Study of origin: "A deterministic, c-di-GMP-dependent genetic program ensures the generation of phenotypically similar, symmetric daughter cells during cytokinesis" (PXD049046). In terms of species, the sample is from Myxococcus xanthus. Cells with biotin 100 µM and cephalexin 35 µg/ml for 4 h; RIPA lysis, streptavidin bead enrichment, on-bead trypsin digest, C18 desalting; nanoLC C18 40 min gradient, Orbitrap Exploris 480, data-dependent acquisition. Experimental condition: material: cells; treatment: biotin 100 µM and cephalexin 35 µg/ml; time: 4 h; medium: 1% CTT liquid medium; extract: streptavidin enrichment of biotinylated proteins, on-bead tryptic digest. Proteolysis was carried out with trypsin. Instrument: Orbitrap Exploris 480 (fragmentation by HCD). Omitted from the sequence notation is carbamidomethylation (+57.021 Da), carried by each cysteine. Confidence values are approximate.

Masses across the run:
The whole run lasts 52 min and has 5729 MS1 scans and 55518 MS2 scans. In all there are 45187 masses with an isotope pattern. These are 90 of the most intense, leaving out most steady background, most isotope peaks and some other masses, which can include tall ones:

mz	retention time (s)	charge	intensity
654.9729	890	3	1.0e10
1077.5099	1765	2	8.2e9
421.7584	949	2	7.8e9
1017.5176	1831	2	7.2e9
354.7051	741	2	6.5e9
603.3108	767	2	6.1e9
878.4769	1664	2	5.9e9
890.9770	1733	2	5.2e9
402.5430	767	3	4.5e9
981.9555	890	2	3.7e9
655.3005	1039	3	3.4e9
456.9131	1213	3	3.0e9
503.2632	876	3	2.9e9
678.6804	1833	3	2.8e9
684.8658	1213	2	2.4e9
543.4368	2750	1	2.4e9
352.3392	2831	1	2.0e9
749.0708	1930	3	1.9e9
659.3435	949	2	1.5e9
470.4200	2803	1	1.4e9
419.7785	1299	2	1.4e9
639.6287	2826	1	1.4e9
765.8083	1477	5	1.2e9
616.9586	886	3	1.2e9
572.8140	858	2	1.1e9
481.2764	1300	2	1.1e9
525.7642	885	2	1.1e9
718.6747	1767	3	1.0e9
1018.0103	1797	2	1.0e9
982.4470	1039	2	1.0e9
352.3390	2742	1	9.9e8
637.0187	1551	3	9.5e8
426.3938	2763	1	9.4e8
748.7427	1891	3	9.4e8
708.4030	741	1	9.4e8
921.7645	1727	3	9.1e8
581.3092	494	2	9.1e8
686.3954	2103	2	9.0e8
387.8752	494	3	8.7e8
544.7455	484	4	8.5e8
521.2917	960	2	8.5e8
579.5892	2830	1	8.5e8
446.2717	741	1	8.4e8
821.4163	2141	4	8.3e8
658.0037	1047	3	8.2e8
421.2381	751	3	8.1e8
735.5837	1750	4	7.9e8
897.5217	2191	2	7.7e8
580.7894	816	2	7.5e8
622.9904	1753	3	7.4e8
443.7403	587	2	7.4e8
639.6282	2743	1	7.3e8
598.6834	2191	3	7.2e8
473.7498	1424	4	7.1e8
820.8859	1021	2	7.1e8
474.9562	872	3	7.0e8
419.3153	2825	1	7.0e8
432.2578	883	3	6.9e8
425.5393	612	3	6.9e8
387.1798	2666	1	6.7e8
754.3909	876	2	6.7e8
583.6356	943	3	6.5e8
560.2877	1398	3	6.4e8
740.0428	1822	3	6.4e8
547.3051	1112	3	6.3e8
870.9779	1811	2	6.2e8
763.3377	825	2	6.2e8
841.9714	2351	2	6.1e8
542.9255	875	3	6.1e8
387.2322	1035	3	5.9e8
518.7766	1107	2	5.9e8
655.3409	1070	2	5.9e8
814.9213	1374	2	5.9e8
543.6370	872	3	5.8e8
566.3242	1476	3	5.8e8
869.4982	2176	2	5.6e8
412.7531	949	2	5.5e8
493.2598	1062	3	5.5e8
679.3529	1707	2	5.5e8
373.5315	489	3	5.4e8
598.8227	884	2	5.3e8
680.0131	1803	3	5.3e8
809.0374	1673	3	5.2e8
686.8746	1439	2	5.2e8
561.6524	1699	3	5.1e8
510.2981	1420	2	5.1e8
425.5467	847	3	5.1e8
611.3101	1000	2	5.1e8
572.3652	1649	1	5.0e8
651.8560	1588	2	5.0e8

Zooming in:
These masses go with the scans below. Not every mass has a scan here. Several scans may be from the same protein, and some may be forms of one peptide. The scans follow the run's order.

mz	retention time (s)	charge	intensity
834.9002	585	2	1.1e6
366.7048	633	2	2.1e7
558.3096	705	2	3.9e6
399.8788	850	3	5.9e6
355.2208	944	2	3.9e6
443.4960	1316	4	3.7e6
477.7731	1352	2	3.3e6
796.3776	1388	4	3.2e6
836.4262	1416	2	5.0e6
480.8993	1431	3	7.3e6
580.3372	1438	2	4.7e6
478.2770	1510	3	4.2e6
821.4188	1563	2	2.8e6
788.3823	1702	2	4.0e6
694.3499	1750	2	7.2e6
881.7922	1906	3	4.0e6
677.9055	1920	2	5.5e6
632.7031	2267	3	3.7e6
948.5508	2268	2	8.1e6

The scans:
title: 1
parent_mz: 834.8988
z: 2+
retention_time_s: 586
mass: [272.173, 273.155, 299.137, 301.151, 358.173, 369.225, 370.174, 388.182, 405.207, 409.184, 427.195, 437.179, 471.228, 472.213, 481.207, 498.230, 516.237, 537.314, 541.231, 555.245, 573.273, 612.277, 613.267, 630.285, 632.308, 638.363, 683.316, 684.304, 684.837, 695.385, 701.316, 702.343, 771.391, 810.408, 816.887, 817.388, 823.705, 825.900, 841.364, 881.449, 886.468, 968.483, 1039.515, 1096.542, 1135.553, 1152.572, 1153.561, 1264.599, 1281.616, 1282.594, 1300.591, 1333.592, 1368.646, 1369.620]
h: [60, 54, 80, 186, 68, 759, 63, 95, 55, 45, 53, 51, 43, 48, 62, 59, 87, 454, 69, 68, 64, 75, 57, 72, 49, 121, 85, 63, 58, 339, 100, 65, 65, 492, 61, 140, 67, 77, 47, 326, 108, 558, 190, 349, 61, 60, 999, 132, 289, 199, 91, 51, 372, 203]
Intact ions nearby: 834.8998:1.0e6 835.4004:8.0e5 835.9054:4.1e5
Explained peaks: 272.17: y2, 273.16: a4, 301.15: b4, 358.17: internal AASQ, 369.23: y3, 370.17: b5-H2O, 388.18: b5, 498.23: b6-H2O, 516.24: b6, 537.31: y5, 555.25: b7-H2O, 573.27: b7, 612.28: b8-H2O, 613.27: b8-NH3, 630.29: b8, 632.31: y14-H2O^2, 638.36: y6, 683.32: b9-H2O, 684.30: b9-NH3, 684.84: y15^2, 695.39: y7, 701.32: b9, 810.41: y8, 825.90: precursor-H2O^2, 881.45: y9, 968.48: y10, 1039.52: y11, 1096.54: y12, 1135.55: y13-H2O, 1153.56: y13, 1264.60: y14-NH3, 1281.62: y14, 1300.59: b16, 1368.65: y15
Candidate sequences:
* ASAASQGGASAN[+0.9840]GTPAPPR: confident
From: ImpA N-terminal domain-containing protein (MXAN_4806, Q1D306)

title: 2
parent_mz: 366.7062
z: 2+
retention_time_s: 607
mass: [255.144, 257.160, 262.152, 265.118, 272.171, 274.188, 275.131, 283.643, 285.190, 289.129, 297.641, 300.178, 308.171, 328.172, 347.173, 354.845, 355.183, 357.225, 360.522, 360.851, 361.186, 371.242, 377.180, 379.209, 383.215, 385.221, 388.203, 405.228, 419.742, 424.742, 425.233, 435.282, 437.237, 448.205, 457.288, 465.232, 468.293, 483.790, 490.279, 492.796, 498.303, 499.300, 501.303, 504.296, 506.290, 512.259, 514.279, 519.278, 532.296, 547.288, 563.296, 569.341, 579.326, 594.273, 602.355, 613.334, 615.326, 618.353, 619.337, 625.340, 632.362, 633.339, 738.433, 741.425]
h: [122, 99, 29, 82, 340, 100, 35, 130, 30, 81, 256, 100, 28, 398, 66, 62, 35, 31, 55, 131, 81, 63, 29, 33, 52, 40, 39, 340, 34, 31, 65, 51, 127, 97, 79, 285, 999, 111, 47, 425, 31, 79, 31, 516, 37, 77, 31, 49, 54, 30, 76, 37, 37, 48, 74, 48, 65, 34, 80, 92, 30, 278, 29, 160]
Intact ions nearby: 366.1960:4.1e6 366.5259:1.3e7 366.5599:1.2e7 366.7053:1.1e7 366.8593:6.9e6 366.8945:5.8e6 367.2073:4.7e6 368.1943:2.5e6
Explained peaks: none
Candidate sequences: none found
Part of the spectrum fits: RGNHEVMVR (3+), giving 274.19: y2, 328.17: b3, 405.23: y3, 465.23: b4, 504.30: y4, 594.27: b5, 633.34: y5

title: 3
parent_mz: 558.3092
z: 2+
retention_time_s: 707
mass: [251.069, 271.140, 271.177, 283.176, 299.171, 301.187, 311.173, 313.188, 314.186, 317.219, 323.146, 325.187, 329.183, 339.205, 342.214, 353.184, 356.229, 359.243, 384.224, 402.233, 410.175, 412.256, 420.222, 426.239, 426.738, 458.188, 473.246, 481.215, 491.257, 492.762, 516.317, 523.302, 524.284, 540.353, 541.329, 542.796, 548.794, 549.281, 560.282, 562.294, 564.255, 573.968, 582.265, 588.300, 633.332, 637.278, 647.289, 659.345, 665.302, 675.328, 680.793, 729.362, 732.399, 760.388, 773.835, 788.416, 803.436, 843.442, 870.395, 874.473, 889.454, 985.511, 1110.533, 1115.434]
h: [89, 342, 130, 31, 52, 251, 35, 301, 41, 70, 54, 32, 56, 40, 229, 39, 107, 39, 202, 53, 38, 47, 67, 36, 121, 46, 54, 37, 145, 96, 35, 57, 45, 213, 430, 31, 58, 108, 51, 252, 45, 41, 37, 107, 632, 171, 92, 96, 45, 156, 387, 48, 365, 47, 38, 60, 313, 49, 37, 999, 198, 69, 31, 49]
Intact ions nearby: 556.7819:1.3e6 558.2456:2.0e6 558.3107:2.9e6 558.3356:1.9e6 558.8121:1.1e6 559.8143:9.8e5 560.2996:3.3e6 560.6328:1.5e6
Explained peaks: 271.14: internal QAA, 313.19: b3, 356.23: a4, 384.22: b4, 420.22: y4, 473.25: y5-H2O, 491.26: y5, 492.76: y11-H2O^2, 562.29: y6, 633.33: y7, 732.40: y8, 803.44: y9, 874.47: y10, 985.51: y11-NH3
Candidate sequences:
* LQAAVAAASTGR: confident
From: ImpA N-terminal domain-containing protein (MXAN_4806, Q1D306)
Likely interfering peptide: LNTLSPAEGSK (2+), giving 329.18: b3, 588.30: y6, 675.33: y7, 788.42: y8

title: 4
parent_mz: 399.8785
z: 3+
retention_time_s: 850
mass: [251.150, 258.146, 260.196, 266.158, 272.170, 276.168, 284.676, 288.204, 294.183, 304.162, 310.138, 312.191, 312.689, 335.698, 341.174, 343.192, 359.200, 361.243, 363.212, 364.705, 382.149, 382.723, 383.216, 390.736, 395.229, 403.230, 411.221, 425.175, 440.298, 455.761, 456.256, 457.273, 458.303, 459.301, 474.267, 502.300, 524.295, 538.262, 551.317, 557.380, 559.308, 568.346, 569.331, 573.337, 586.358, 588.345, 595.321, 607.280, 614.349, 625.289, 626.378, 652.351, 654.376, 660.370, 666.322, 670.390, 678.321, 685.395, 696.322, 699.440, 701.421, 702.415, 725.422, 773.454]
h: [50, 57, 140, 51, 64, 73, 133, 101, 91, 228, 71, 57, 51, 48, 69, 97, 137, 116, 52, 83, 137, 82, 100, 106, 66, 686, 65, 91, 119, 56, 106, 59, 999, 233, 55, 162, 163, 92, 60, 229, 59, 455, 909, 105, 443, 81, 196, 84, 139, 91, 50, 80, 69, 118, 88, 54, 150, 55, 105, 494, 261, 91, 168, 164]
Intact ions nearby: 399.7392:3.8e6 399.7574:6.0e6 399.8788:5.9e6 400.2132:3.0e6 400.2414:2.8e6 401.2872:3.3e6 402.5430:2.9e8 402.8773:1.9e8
Explained peaks: 258.15: internal SAV, 304.16: y2, 403.23: y3, 425.18: b4, 455.76: y8^2, 502.30: y4, 538.26: b5, 573.34: y5, 607.28: b6-H2O, 625.29: b6, 660.37: y6, 678.32: b7-H2O, 696.32: b7, 773.45: y7
Candidate sequences:
* DTAHLSAVVER: confident
From: FeS assembly protein SufD (sufD, Q1DD58)

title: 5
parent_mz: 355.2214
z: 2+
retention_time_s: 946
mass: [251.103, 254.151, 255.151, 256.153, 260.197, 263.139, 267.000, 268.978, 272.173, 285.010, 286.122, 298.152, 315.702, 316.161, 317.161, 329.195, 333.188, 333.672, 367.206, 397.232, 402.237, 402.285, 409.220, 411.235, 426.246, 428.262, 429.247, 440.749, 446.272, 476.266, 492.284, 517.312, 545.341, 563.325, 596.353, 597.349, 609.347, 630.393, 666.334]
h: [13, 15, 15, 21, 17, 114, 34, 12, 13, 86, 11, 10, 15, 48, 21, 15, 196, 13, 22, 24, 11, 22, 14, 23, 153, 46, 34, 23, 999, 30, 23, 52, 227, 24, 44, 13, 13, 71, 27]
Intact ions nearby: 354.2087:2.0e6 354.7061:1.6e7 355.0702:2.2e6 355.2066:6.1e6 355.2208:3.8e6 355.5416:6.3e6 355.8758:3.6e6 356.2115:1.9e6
Explained peaks: 272.17: y2, 329.20: y3, 409.22: y4-NH3, 426.25: y4, 517.31: b6-H2O, 596.35: y6
Candidate sequences:
* LGLPGPR: probable
From: FeS assembly protein SufD (sufD, Q1DD58)

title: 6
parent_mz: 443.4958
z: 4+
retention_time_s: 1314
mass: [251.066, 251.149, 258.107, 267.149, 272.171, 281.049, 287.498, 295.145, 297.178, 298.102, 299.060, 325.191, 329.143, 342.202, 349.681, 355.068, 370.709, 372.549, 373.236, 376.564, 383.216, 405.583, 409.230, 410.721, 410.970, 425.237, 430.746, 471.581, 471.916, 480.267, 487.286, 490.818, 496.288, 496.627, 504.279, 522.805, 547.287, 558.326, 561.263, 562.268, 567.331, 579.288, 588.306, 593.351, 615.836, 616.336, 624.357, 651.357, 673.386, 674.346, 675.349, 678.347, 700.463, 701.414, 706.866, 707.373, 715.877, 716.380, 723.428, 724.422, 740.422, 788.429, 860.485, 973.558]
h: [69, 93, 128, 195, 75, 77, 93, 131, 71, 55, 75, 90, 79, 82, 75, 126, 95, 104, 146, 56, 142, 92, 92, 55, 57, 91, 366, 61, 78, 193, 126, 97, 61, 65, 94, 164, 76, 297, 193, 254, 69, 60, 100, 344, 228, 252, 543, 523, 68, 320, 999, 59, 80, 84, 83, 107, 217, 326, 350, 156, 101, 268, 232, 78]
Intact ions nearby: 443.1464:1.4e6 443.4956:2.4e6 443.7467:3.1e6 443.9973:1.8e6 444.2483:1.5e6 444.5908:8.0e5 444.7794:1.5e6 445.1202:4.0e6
Explained peaks: 258.11: internal ADA, 287.50: y8^3, 325.19: y9^3, 329.14: internal ADAA, 372.55: y11^3, 383.22: y3, 430.75: y8^2, 487.29: y9^2, 522.81: y10^2, 558.33: y11^2, 567.33: y5, 615.84: y12^2, 616.34: y12^2 M+1, 624.36: y6, 651.36: y13^2, 706.87: y14-H2O^2, 707.37: y14-NH3^2, 715.88: y14^2, 716.38: y14^2 M+1, 723.43: y7, 860.49: y8, 973.56: y9
Candidate sequences:
* LQVEADAALHVGALHAR: confident
From: FeS assembly protein SufD (sufD, Q1DD58)

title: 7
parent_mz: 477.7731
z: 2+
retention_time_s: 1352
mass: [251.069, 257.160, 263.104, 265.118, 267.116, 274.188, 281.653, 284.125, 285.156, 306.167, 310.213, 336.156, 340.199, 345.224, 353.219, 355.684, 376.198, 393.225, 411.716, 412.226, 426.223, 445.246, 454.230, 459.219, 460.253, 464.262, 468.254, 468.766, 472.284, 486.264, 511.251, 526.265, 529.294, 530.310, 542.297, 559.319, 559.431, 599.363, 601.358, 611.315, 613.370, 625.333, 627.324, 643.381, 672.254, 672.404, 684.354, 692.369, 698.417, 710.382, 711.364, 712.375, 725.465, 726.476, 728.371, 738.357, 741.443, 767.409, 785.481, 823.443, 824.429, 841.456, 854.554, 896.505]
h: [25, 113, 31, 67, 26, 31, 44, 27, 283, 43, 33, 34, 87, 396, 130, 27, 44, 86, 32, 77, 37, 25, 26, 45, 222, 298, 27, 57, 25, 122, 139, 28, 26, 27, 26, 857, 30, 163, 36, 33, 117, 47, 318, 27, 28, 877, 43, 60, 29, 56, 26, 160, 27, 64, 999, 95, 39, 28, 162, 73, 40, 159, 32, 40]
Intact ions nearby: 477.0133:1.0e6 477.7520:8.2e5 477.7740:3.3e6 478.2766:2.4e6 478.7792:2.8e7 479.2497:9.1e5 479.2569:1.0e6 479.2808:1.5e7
Explained peaks: 310.21: b3-H2O, 336.16: internal TYA, 355.68: y6-H2O^2, 376.20: y3-NH3, 393.23: y3, 412.23: y7-H2O^2, 464.26: y4, 468.77: precursor-H2O^2, 627.32: y5, 728.37: y6, 823.44: y7-H2O, 824.43: y7-NH3, 841.46: y7
Candidate sequences:
* LLTYAFAR: probable
From: FeS assembly protein SufD (sufD, Q1DD58)

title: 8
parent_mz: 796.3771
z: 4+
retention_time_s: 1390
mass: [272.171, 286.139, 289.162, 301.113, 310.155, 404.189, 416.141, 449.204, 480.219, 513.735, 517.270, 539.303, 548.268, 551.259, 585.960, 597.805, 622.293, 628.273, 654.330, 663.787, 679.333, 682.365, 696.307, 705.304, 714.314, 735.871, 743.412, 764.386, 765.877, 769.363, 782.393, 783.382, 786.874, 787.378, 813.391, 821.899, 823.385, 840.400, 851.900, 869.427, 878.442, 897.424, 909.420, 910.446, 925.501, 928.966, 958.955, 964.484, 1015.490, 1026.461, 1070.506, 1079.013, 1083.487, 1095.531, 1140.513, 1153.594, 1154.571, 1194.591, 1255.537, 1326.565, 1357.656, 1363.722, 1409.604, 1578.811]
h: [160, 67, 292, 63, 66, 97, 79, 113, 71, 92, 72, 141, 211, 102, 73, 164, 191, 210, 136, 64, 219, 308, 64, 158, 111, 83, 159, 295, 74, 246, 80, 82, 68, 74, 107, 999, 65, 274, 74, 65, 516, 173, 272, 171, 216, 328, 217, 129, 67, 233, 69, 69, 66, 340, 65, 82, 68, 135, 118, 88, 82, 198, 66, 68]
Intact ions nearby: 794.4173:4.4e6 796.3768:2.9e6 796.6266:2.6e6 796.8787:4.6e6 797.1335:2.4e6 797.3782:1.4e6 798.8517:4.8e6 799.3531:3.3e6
Explained peaks: 286.14: internal LN[+0.9840]G, 289.16: y2, 301.11: internal GEGG, 404.19: y3, 449.20: internal N[+0.9840]GLY, 480.22: b4, 513.74: b10^2, 517.27: y4, 548.27: y10^2, 551.26: b5, 585.96: y16^3, 597.81: y11^2, 622.29: b6, 628.27: b13^2, 654.33: y5, 663.79: b14^2, 679.33: y12^2, 705.30: b15-H2O^2, 714.31: b15^2, 735.87: y13^2, 764.39: y14^2, 769.36: b7, 782.39: y6, 813.39: y15-NH3^2, 821.90: y15^2, 823.39: b8-NH3, 840.40: b8, 869.43: y16-H2O^2, 878.44: y16^2, 897.42: b9, 910.45: y8, 928.97: y17^2, 964.48: y18^2, 1026.46: b10, 1070.51: y21-NH3^2, 1079.01: y21^2, 1083.49: b11, 1095.53: y10, 1140.51: b12, 1194.59: y11, 1255.54: b13, 1326.57: b14, 1357.66: y12, 1409.60: b15-H2O
Candidate sequences:
* NEVHAAFAGEGGDATLN[+0.9840]GLYVGQGAQHLDNR: confident
From: FeS assembly protein SufD (sufD, Q1DD58)

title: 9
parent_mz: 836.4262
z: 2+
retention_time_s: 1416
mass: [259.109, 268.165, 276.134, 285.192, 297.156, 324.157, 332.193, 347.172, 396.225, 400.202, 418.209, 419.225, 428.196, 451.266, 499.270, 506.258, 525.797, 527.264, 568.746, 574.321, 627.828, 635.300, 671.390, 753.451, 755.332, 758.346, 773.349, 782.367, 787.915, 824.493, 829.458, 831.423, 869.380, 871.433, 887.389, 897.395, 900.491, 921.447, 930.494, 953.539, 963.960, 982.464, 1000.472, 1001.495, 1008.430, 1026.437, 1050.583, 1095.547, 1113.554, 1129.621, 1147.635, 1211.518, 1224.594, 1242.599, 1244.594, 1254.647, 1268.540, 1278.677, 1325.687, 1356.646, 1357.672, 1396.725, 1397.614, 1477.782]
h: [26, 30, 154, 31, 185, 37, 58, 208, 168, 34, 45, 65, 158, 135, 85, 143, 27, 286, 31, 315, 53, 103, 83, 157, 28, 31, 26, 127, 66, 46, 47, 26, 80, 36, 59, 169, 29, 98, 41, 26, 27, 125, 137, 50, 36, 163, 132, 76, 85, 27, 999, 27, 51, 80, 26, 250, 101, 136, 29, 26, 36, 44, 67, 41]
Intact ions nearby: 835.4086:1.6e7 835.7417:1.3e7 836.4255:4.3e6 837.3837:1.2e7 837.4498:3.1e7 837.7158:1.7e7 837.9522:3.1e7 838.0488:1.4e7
Explained peaks: 259.11: b2-NH3, 276.13: b2, 347.17: b3, 400.20: b4-H2O, 418.21: b4, 627.83: y11^2, 671.39: y5, 755.33: b7-NH3, 829.46: y7, 900.49: y8, 1254.65: y11, 1325.69: y12, 1396.73: y13
Candidate sequences:
* FQAAPEQASAPQWLK: probable
From: FeS assembly protein SufD (sufD, Q1DD58)

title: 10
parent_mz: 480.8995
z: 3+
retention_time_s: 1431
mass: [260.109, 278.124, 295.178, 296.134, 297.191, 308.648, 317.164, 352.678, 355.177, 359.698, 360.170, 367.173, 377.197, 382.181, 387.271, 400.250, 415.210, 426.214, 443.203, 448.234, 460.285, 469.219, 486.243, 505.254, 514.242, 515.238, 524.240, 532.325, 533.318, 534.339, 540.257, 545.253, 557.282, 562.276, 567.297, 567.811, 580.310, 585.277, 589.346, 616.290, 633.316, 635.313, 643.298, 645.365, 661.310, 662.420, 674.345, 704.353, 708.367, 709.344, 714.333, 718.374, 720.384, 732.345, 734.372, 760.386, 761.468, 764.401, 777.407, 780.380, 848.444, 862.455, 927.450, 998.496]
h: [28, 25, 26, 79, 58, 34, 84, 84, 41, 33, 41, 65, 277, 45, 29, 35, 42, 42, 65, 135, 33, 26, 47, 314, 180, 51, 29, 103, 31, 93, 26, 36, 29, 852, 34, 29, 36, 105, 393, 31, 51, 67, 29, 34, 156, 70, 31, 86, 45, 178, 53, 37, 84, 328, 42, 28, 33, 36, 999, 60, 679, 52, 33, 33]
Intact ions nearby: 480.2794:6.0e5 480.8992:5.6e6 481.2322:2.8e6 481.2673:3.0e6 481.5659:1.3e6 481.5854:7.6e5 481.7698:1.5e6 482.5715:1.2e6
Explained peaks: 278.12: internal ASH-H2O, 296.13: internal ASH, 355.18: y7^2, 360.17: y3-NH3, 367.17: internal ASHA, 377.20: y3, 382.18: y8-NH3^2, 415.21: a4, 443.20: b4, 448.23: y4, 486.24: a5, 505.25: y5, 514.24: b5, 545.25: y6-NH3, 562.28: y6, 633.32: a6, 643.30: b6-H2O, 661.31: b6, 704.35: a7, 709.34: y7, 714.33: b7-H2O, 732.35: b7, 780.38: y8, 927.45: y9, 998.50: y10
Candidate sequences:
* FASHAFAFGGAMAR: confident
From: FeS assembly protein SufD (sufD, Q1DD58)
Likely interfering peptide: IAGMGPFIR (2+), giving 532.33: y4, 589.35: y5, 720.38: y6, 777.41: y7, 848.44: y8

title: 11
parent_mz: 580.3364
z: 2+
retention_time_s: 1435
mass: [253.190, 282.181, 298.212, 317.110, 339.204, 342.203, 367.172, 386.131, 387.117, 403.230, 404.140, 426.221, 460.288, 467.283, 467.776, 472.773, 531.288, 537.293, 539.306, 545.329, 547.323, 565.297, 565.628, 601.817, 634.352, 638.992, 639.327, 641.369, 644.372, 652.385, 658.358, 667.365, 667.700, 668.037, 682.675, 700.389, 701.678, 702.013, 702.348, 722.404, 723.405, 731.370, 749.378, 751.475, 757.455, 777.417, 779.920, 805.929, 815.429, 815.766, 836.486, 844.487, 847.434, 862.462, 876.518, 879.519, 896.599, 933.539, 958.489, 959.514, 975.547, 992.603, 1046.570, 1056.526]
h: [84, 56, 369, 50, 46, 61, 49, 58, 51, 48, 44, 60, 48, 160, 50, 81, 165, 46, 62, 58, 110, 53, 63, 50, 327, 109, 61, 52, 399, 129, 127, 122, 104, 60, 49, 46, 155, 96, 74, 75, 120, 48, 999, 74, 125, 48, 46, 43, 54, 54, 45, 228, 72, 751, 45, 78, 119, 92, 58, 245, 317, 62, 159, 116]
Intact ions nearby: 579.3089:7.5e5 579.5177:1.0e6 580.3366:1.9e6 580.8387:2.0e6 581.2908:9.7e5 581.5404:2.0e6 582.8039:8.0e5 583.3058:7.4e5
Explained peaks: 298.21: b3, 342.20: internal LLD, 460.29: y4, 547.32: y5, 634.35: y6, 700.39: b7, 731.37: y7-H2O, 749.38: y7, 862.46: y8, 975.55: y9
Candidate sequences:
* LALLDSSATLR: confident
From: ImpA N-terminal domain-containing protein (MXAN_4806, Q1D306)
Likely interfering peptide: APLQVLLGHGR (2+), giving 282.18: b3, 426.22: y4, 539.31: y5, 652.39: y6, 879.52: y8, 992.60: y9

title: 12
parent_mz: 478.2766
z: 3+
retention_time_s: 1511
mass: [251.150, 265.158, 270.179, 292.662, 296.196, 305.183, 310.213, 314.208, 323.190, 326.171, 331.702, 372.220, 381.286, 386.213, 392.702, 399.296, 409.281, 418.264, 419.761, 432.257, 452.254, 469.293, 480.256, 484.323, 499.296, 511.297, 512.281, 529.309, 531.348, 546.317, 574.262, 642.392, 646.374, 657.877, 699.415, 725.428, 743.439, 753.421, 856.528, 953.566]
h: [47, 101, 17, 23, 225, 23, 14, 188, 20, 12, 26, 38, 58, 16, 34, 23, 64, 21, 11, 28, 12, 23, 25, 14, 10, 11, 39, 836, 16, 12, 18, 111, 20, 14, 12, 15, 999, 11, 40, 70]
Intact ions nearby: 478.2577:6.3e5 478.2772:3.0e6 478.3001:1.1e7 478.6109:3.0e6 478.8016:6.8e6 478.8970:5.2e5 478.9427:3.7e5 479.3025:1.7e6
Explained peaks: 305.18: y3, 326.17: b3-NH3, 372.22: y7^2, 418.26: y4, 419.76: y8-H2O^2, 480.26: b4, 531.35: y5, 646.37: y6, 657.88: y12-NH3^2, 725.43: y7-H2O, 743.44: y7, 856.53: y8, 953.57: y9
Candidate sequences:
* TQIHPLPDLLGTK: confident
From: ImpA N-terminal domain-containing protein (MXAN_4806, Q1D306)
Likely interfering peptide: VITIPGLSR (2+), giving 314.21: b3, 432.26: y4, 529.31: y5, 642.39: y6

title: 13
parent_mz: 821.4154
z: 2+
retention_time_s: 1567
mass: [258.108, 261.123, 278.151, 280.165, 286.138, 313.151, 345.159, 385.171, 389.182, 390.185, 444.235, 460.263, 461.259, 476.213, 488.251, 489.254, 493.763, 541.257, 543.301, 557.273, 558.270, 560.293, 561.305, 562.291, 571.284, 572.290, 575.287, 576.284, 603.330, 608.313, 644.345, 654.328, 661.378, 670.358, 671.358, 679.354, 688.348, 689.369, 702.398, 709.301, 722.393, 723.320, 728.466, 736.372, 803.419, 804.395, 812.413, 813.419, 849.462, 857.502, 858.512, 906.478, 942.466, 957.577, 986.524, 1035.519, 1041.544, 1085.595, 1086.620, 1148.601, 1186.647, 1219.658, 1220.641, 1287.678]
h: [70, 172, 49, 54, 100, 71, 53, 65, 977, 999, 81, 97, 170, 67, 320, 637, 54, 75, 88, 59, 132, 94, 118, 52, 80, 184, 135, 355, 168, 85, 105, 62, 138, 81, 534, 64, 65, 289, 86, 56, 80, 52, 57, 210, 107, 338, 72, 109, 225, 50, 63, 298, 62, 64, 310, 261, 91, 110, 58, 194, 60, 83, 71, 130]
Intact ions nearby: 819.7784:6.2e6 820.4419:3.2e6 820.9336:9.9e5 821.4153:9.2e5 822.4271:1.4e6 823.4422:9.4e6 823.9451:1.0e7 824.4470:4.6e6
Explained peaks: 476.21: b5-H2O, 608.31: y6, 679.35: y7, 736.37: y8, 812.41: precursor-H2O^2, 849.46: y9, 906.48: y10, 1035.52: y11, 1148.60: y12, 1219.66: y13
Candidate sequences:
* YSATALEGLGAAYAGAR: confident
From: ImpA N-terminal domain-containing protein (MXAN_4806, Q1D306)

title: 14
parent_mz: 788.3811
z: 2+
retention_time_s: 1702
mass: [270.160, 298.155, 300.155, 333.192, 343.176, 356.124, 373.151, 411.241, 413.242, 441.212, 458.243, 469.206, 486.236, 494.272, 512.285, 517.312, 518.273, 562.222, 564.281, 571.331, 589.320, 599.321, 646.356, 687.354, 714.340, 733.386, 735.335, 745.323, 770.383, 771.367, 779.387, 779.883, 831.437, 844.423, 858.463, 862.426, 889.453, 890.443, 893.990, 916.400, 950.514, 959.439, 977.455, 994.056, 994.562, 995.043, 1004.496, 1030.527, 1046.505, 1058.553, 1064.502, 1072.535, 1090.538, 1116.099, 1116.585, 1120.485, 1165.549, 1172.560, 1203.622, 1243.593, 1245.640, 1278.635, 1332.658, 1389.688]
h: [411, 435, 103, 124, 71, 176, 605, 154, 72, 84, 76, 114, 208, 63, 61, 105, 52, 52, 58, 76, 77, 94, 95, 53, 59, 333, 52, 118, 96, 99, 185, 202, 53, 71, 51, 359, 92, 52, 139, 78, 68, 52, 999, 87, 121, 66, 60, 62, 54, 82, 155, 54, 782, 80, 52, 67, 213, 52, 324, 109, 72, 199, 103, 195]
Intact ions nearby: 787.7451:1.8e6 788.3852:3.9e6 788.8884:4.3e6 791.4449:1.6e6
Explained peaks: 300.16: internal GEL, 373.15: b3, 413.24: internal GELL, 458.24: a4, 486.24: b4, 517.31: y5, 599.32: b5, 646.36: y6, 714.34: b6, 733.39: y7, 779.39: precursor-H2O^2, 779.88: precursor-NH3^2, 844.42: y8-H2O, 862.43: y8, 959.44: y9-H2O, 977.46: y9, 1072.54: y10-H2O, 1090.54: y10, 1203.62: y11, 1332.66: y12, 1389.69: y13
Candidate sequences:
* WGELLDESESALAR: probable
From: ImpA N-terminal domain-containing protein (MXAN_4806, Q1D306)

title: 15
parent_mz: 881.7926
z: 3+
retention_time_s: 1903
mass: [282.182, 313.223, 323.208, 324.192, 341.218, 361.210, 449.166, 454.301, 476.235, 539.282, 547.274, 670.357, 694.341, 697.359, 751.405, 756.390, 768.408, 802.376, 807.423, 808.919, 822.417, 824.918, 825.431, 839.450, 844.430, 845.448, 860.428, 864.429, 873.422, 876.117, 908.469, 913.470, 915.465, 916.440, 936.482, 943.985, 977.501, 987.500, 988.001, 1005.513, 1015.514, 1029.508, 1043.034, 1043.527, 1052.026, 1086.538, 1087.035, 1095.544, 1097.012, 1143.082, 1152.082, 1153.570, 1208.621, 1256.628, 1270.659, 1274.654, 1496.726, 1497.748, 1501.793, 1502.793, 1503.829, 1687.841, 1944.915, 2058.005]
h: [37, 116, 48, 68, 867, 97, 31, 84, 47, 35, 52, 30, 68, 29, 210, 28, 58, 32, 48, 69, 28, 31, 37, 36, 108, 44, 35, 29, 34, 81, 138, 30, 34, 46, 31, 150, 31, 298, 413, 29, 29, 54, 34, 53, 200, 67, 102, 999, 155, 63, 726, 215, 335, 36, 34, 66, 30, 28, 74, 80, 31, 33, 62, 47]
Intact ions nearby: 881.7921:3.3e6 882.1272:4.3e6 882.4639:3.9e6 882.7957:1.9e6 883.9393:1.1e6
Explained peaks: 313.22: a3, 323.21: b3-H2O, 324.19: b3-NH3, 341.22: b3, 361.21: y3, 449.17: internal FADD, 454.30: b4, 476.24: y4, 547.27: y5, 694.34: y6, 751.41: y13^2, 807.42: y7, 808.92: y14^2, 844.43: y15^2, 845.45: b16-H2O^2, 876.12: precursor-NH3^3, 908.47: y16^2, 936.48: y8, 943.99: y17^2, 987.50: y18^2, 988.00: y18^2 M+1, 1043.03: y19-H2O^2, 1043.53: y19-NH3^2, 1052.03: y19^2, 1086.54: y20-H2O^2, 1087.04: y20-NH3^2, 1095.54: y20^2, 1143.08: y21-H2O^2, 1152.08: y21^2, 1208.62: y22^2, 1274.65: y11, 1501.79: y13, 1502.79: y13 M+1, 1687.84: y15
Candidate sequences:
* NLLLSESAQADARPQLEIFADDVK: confident
From: FeS assembly protein SufD (sufD, Q1DD58)

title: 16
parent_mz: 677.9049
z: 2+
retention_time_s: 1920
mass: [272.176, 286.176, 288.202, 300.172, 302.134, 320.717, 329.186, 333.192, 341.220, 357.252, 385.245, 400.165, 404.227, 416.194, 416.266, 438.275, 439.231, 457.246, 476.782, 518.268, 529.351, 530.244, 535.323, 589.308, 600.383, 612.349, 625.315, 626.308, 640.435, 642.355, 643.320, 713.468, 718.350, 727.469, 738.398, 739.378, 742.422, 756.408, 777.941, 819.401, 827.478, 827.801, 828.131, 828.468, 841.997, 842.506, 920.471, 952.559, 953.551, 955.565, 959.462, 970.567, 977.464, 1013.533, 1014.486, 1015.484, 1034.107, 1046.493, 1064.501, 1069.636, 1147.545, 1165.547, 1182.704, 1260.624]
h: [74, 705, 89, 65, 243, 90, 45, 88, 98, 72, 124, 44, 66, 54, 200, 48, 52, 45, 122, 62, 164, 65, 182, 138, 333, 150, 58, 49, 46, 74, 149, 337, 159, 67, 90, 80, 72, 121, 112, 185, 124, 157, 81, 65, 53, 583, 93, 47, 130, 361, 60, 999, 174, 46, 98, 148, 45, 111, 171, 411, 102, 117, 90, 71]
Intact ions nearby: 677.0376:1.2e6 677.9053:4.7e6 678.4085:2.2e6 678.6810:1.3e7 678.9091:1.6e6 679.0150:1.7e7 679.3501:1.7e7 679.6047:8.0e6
Explained peaks: 286.18: b3, 288.20: y2, 341.22: internal LVQ, 357.25: a4, 385.25: b4, 416.27: y3, 476.78: y8-H2O^2, 529.35: y4, 535.32: y9^2, 600.38: y5, 625.32: b6-NH3, 642.36: b6, 713.47: y6, 738.40: b7-NH3, 842.51: y7, 952.56: y8-H2O, 953.55: y8-NH3, 970.57: y8, 1069.64: y9, 1182.70: y10
Candidate sequences:
* TALVQELAIQLR: confident
From: ImpA N-terminal domain-containing protein (MXAN_4806, Q1D306)
Likely interfering peptide: INTQWLLTSGTTEANAWK (3+), giving 333.19: y2, 404.23: y3, 518.27: y4, 589.31: y5, 643.32: b5, 718.35: y6, 756.41: b6, 819.40: y7, 977.46: y9, 1064.50: y10, 1165.55: y11

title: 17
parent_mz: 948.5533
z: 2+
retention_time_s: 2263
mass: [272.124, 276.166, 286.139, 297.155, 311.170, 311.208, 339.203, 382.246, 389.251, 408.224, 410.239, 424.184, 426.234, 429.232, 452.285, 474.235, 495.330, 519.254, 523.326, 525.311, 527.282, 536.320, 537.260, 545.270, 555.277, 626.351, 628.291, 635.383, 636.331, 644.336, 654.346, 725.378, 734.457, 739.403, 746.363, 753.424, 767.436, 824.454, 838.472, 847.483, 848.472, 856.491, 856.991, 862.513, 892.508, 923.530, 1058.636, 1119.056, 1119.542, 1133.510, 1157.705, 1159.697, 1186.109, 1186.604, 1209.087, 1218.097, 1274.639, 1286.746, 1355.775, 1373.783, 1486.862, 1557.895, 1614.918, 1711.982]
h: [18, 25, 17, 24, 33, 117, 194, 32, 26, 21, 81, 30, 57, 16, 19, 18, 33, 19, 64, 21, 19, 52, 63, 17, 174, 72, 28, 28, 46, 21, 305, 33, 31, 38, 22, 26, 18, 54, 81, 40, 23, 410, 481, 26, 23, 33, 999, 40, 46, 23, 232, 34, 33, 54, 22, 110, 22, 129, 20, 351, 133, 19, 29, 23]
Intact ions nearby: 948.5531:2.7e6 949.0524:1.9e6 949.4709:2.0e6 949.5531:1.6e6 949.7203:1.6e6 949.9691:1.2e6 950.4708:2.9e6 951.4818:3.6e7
Explained peaks: 276.17: y2, 297.16: internal APGA, 311.21: a4, 339.20: b4, 382.25: a5, 389.25: y3, 410.24: b5, 426.23: internal PGALS, 429.23: internal LSEV, 495.33: a6, 523.33: b6, 536.32: y4, 555.28: internal PGALSE, 635.38: y5, 734.46: y6, 739.40: b8, 838.47: b9, 847.48: y16-H2O^2, 856.49: y16^2, 856.99: y16^2 M+1, 862.51: y7, 1058.64: y9, 1157.71: y10, 1286.75: y11, 1355.78: y12-H2O, 1373.78: y12, 1486.86: y13, 1557.90: y14, 1614.92: y15, 1711.98: y16
Candidate sequences:
* LAPGALSEVPVQVVFLTR: confident
From: FeS assembly protein SufD (sufD, Q1DD58)
Likely interfering peptide: TSEPNVYAVGDIIPTPM[+15.9949]LAHMASAECVVAVEHIAGK (4+), giving 525.31: y5, 628.29: b6, 753.42: y7, 923.53: y9, 1133.51: b11

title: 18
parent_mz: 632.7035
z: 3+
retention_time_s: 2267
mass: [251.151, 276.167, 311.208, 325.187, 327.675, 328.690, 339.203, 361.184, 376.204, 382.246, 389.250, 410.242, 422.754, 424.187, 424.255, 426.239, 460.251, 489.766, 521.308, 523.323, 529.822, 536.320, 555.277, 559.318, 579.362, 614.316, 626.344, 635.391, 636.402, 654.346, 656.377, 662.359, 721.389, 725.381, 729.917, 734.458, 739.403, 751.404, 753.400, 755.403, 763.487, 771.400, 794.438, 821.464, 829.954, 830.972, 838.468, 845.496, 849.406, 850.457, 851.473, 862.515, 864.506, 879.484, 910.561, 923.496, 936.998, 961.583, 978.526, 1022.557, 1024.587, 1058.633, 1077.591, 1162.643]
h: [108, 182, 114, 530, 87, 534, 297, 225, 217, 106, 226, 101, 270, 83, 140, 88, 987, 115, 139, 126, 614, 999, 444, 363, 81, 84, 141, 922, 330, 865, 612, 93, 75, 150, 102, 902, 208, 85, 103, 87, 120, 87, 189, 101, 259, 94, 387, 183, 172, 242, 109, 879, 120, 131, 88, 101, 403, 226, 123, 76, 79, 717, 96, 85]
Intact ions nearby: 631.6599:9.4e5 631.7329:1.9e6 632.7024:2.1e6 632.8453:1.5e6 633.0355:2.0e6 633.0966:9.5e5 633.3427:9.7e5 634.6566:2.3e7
The same neutral mass as scan 17, in a different charge state and at about the same time. Shared peaks include scan 17's b9, y2, y3, y4, y5, y6, y7 and y9.
Explained peaks: 276.17: y2, 311.21: a4, 325.19: internal PVQ, 339.20: b4, 382.25: a5, 389.25: y3, 410.24: b5, 422.75: y7-H2O^2, 424.26: internal VPVQ, 521.31: y9-NH3^2, 523.32: b6, 529.82: y9^2, 536.32: y4, 555.28: internal PGALSE, 579.36: y10^2, 635.39: y5, 721.39: b8-H2O, 734.46: y6, 739.40: b8, 838.47: b9, 845.50: y7-NH3, 862.52: y7, 961.58: y8, 1058.63: y9, 1162.64: b12
Candidate sequences:
* LAPGALSEVPVQVVFLTR: confident
From: FeS assembly protein SufD (sufD, Q1DD58)
Likely interfering peptide: KLHLSLAFNPSHLEAVDPVVEGR (4+), giving 361.18: y3, 460.25: y4, 559.32: y5, 656.38: y6, 763.49: b7, 771.40: y7

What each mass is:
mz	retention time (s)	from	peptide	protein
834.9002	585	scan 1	ASAASQGGASAN[+0.9840]GTPAPPR	ImpA N-terminal domain-containing protein (Q1D306)
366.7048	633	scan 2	unlabelled	-
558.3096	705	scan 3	LQAAVAAASTGR	ImpA N-terminal domain-containing protein (Q1D306)
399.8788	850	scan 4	DTAHLSAVVER	sufD
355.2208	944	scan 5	LGLPGPR	sufD
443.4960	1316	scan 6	LQVEADAALHVGALHAR	sufD
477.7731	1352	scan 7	LLTYAFAR	sufD
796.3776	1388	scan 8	NEVHAAFAGEGGDATLN[+0.9840]GLYVGQGAQHLDNR	sufD
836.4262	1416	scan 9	FQAAPEQASAPQWLK	sufD
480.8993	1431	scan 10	FASHAFAFGGAMAR	sufD
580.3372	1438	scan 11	LALLDSSATLR	ImpA N-terminal domain-containing protein (Q1D306)
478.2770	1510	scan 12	TQIHPLPDLLGTK	ImpA N-terminal domain-containing protein (Q1D306)
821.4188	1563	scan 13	YSATALEGLGAAYAGAR	ImpA N-terminal domain-containing protein (Q1D306)
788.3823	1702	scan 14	WGELLDESESALAR	ImpA N-terminal domain-containing protein (Q1D306)
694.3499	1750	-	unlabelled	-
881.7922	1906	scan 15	NLLLSESAQADARPQLEIFADDVK	sufD
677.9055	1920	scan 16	TALVQELAIQLR	ImpA N-terminal domain-containing protein (Q1D306)
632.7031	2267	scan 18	LAPGALSEVPVQVVFLTR	sufD
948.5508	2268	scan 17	LAPGALSEVPVQVVFLTR	sufD

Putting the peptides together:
- Scans 1, 3, 11, 12, 13, 14 and 16: 7 peptides of ImpA N-terminal domain-containing protein (MXAN_4806, Q1D306). These scans cover residues 318-336, 411-423, 433-446, 456-484, 572-583 and 661-671 of its 674 residues.
- Scans 4, 5, 6, 7, 8, 9, 10, 15, 17 and 18: 9 peptides of FeS assembly protein SufD (sufD, Q1DD58). These scans cover residues 15-29, 74-91, 160-177, 236-252, 259-303, 352-375 and 406-413 of its 446 residues.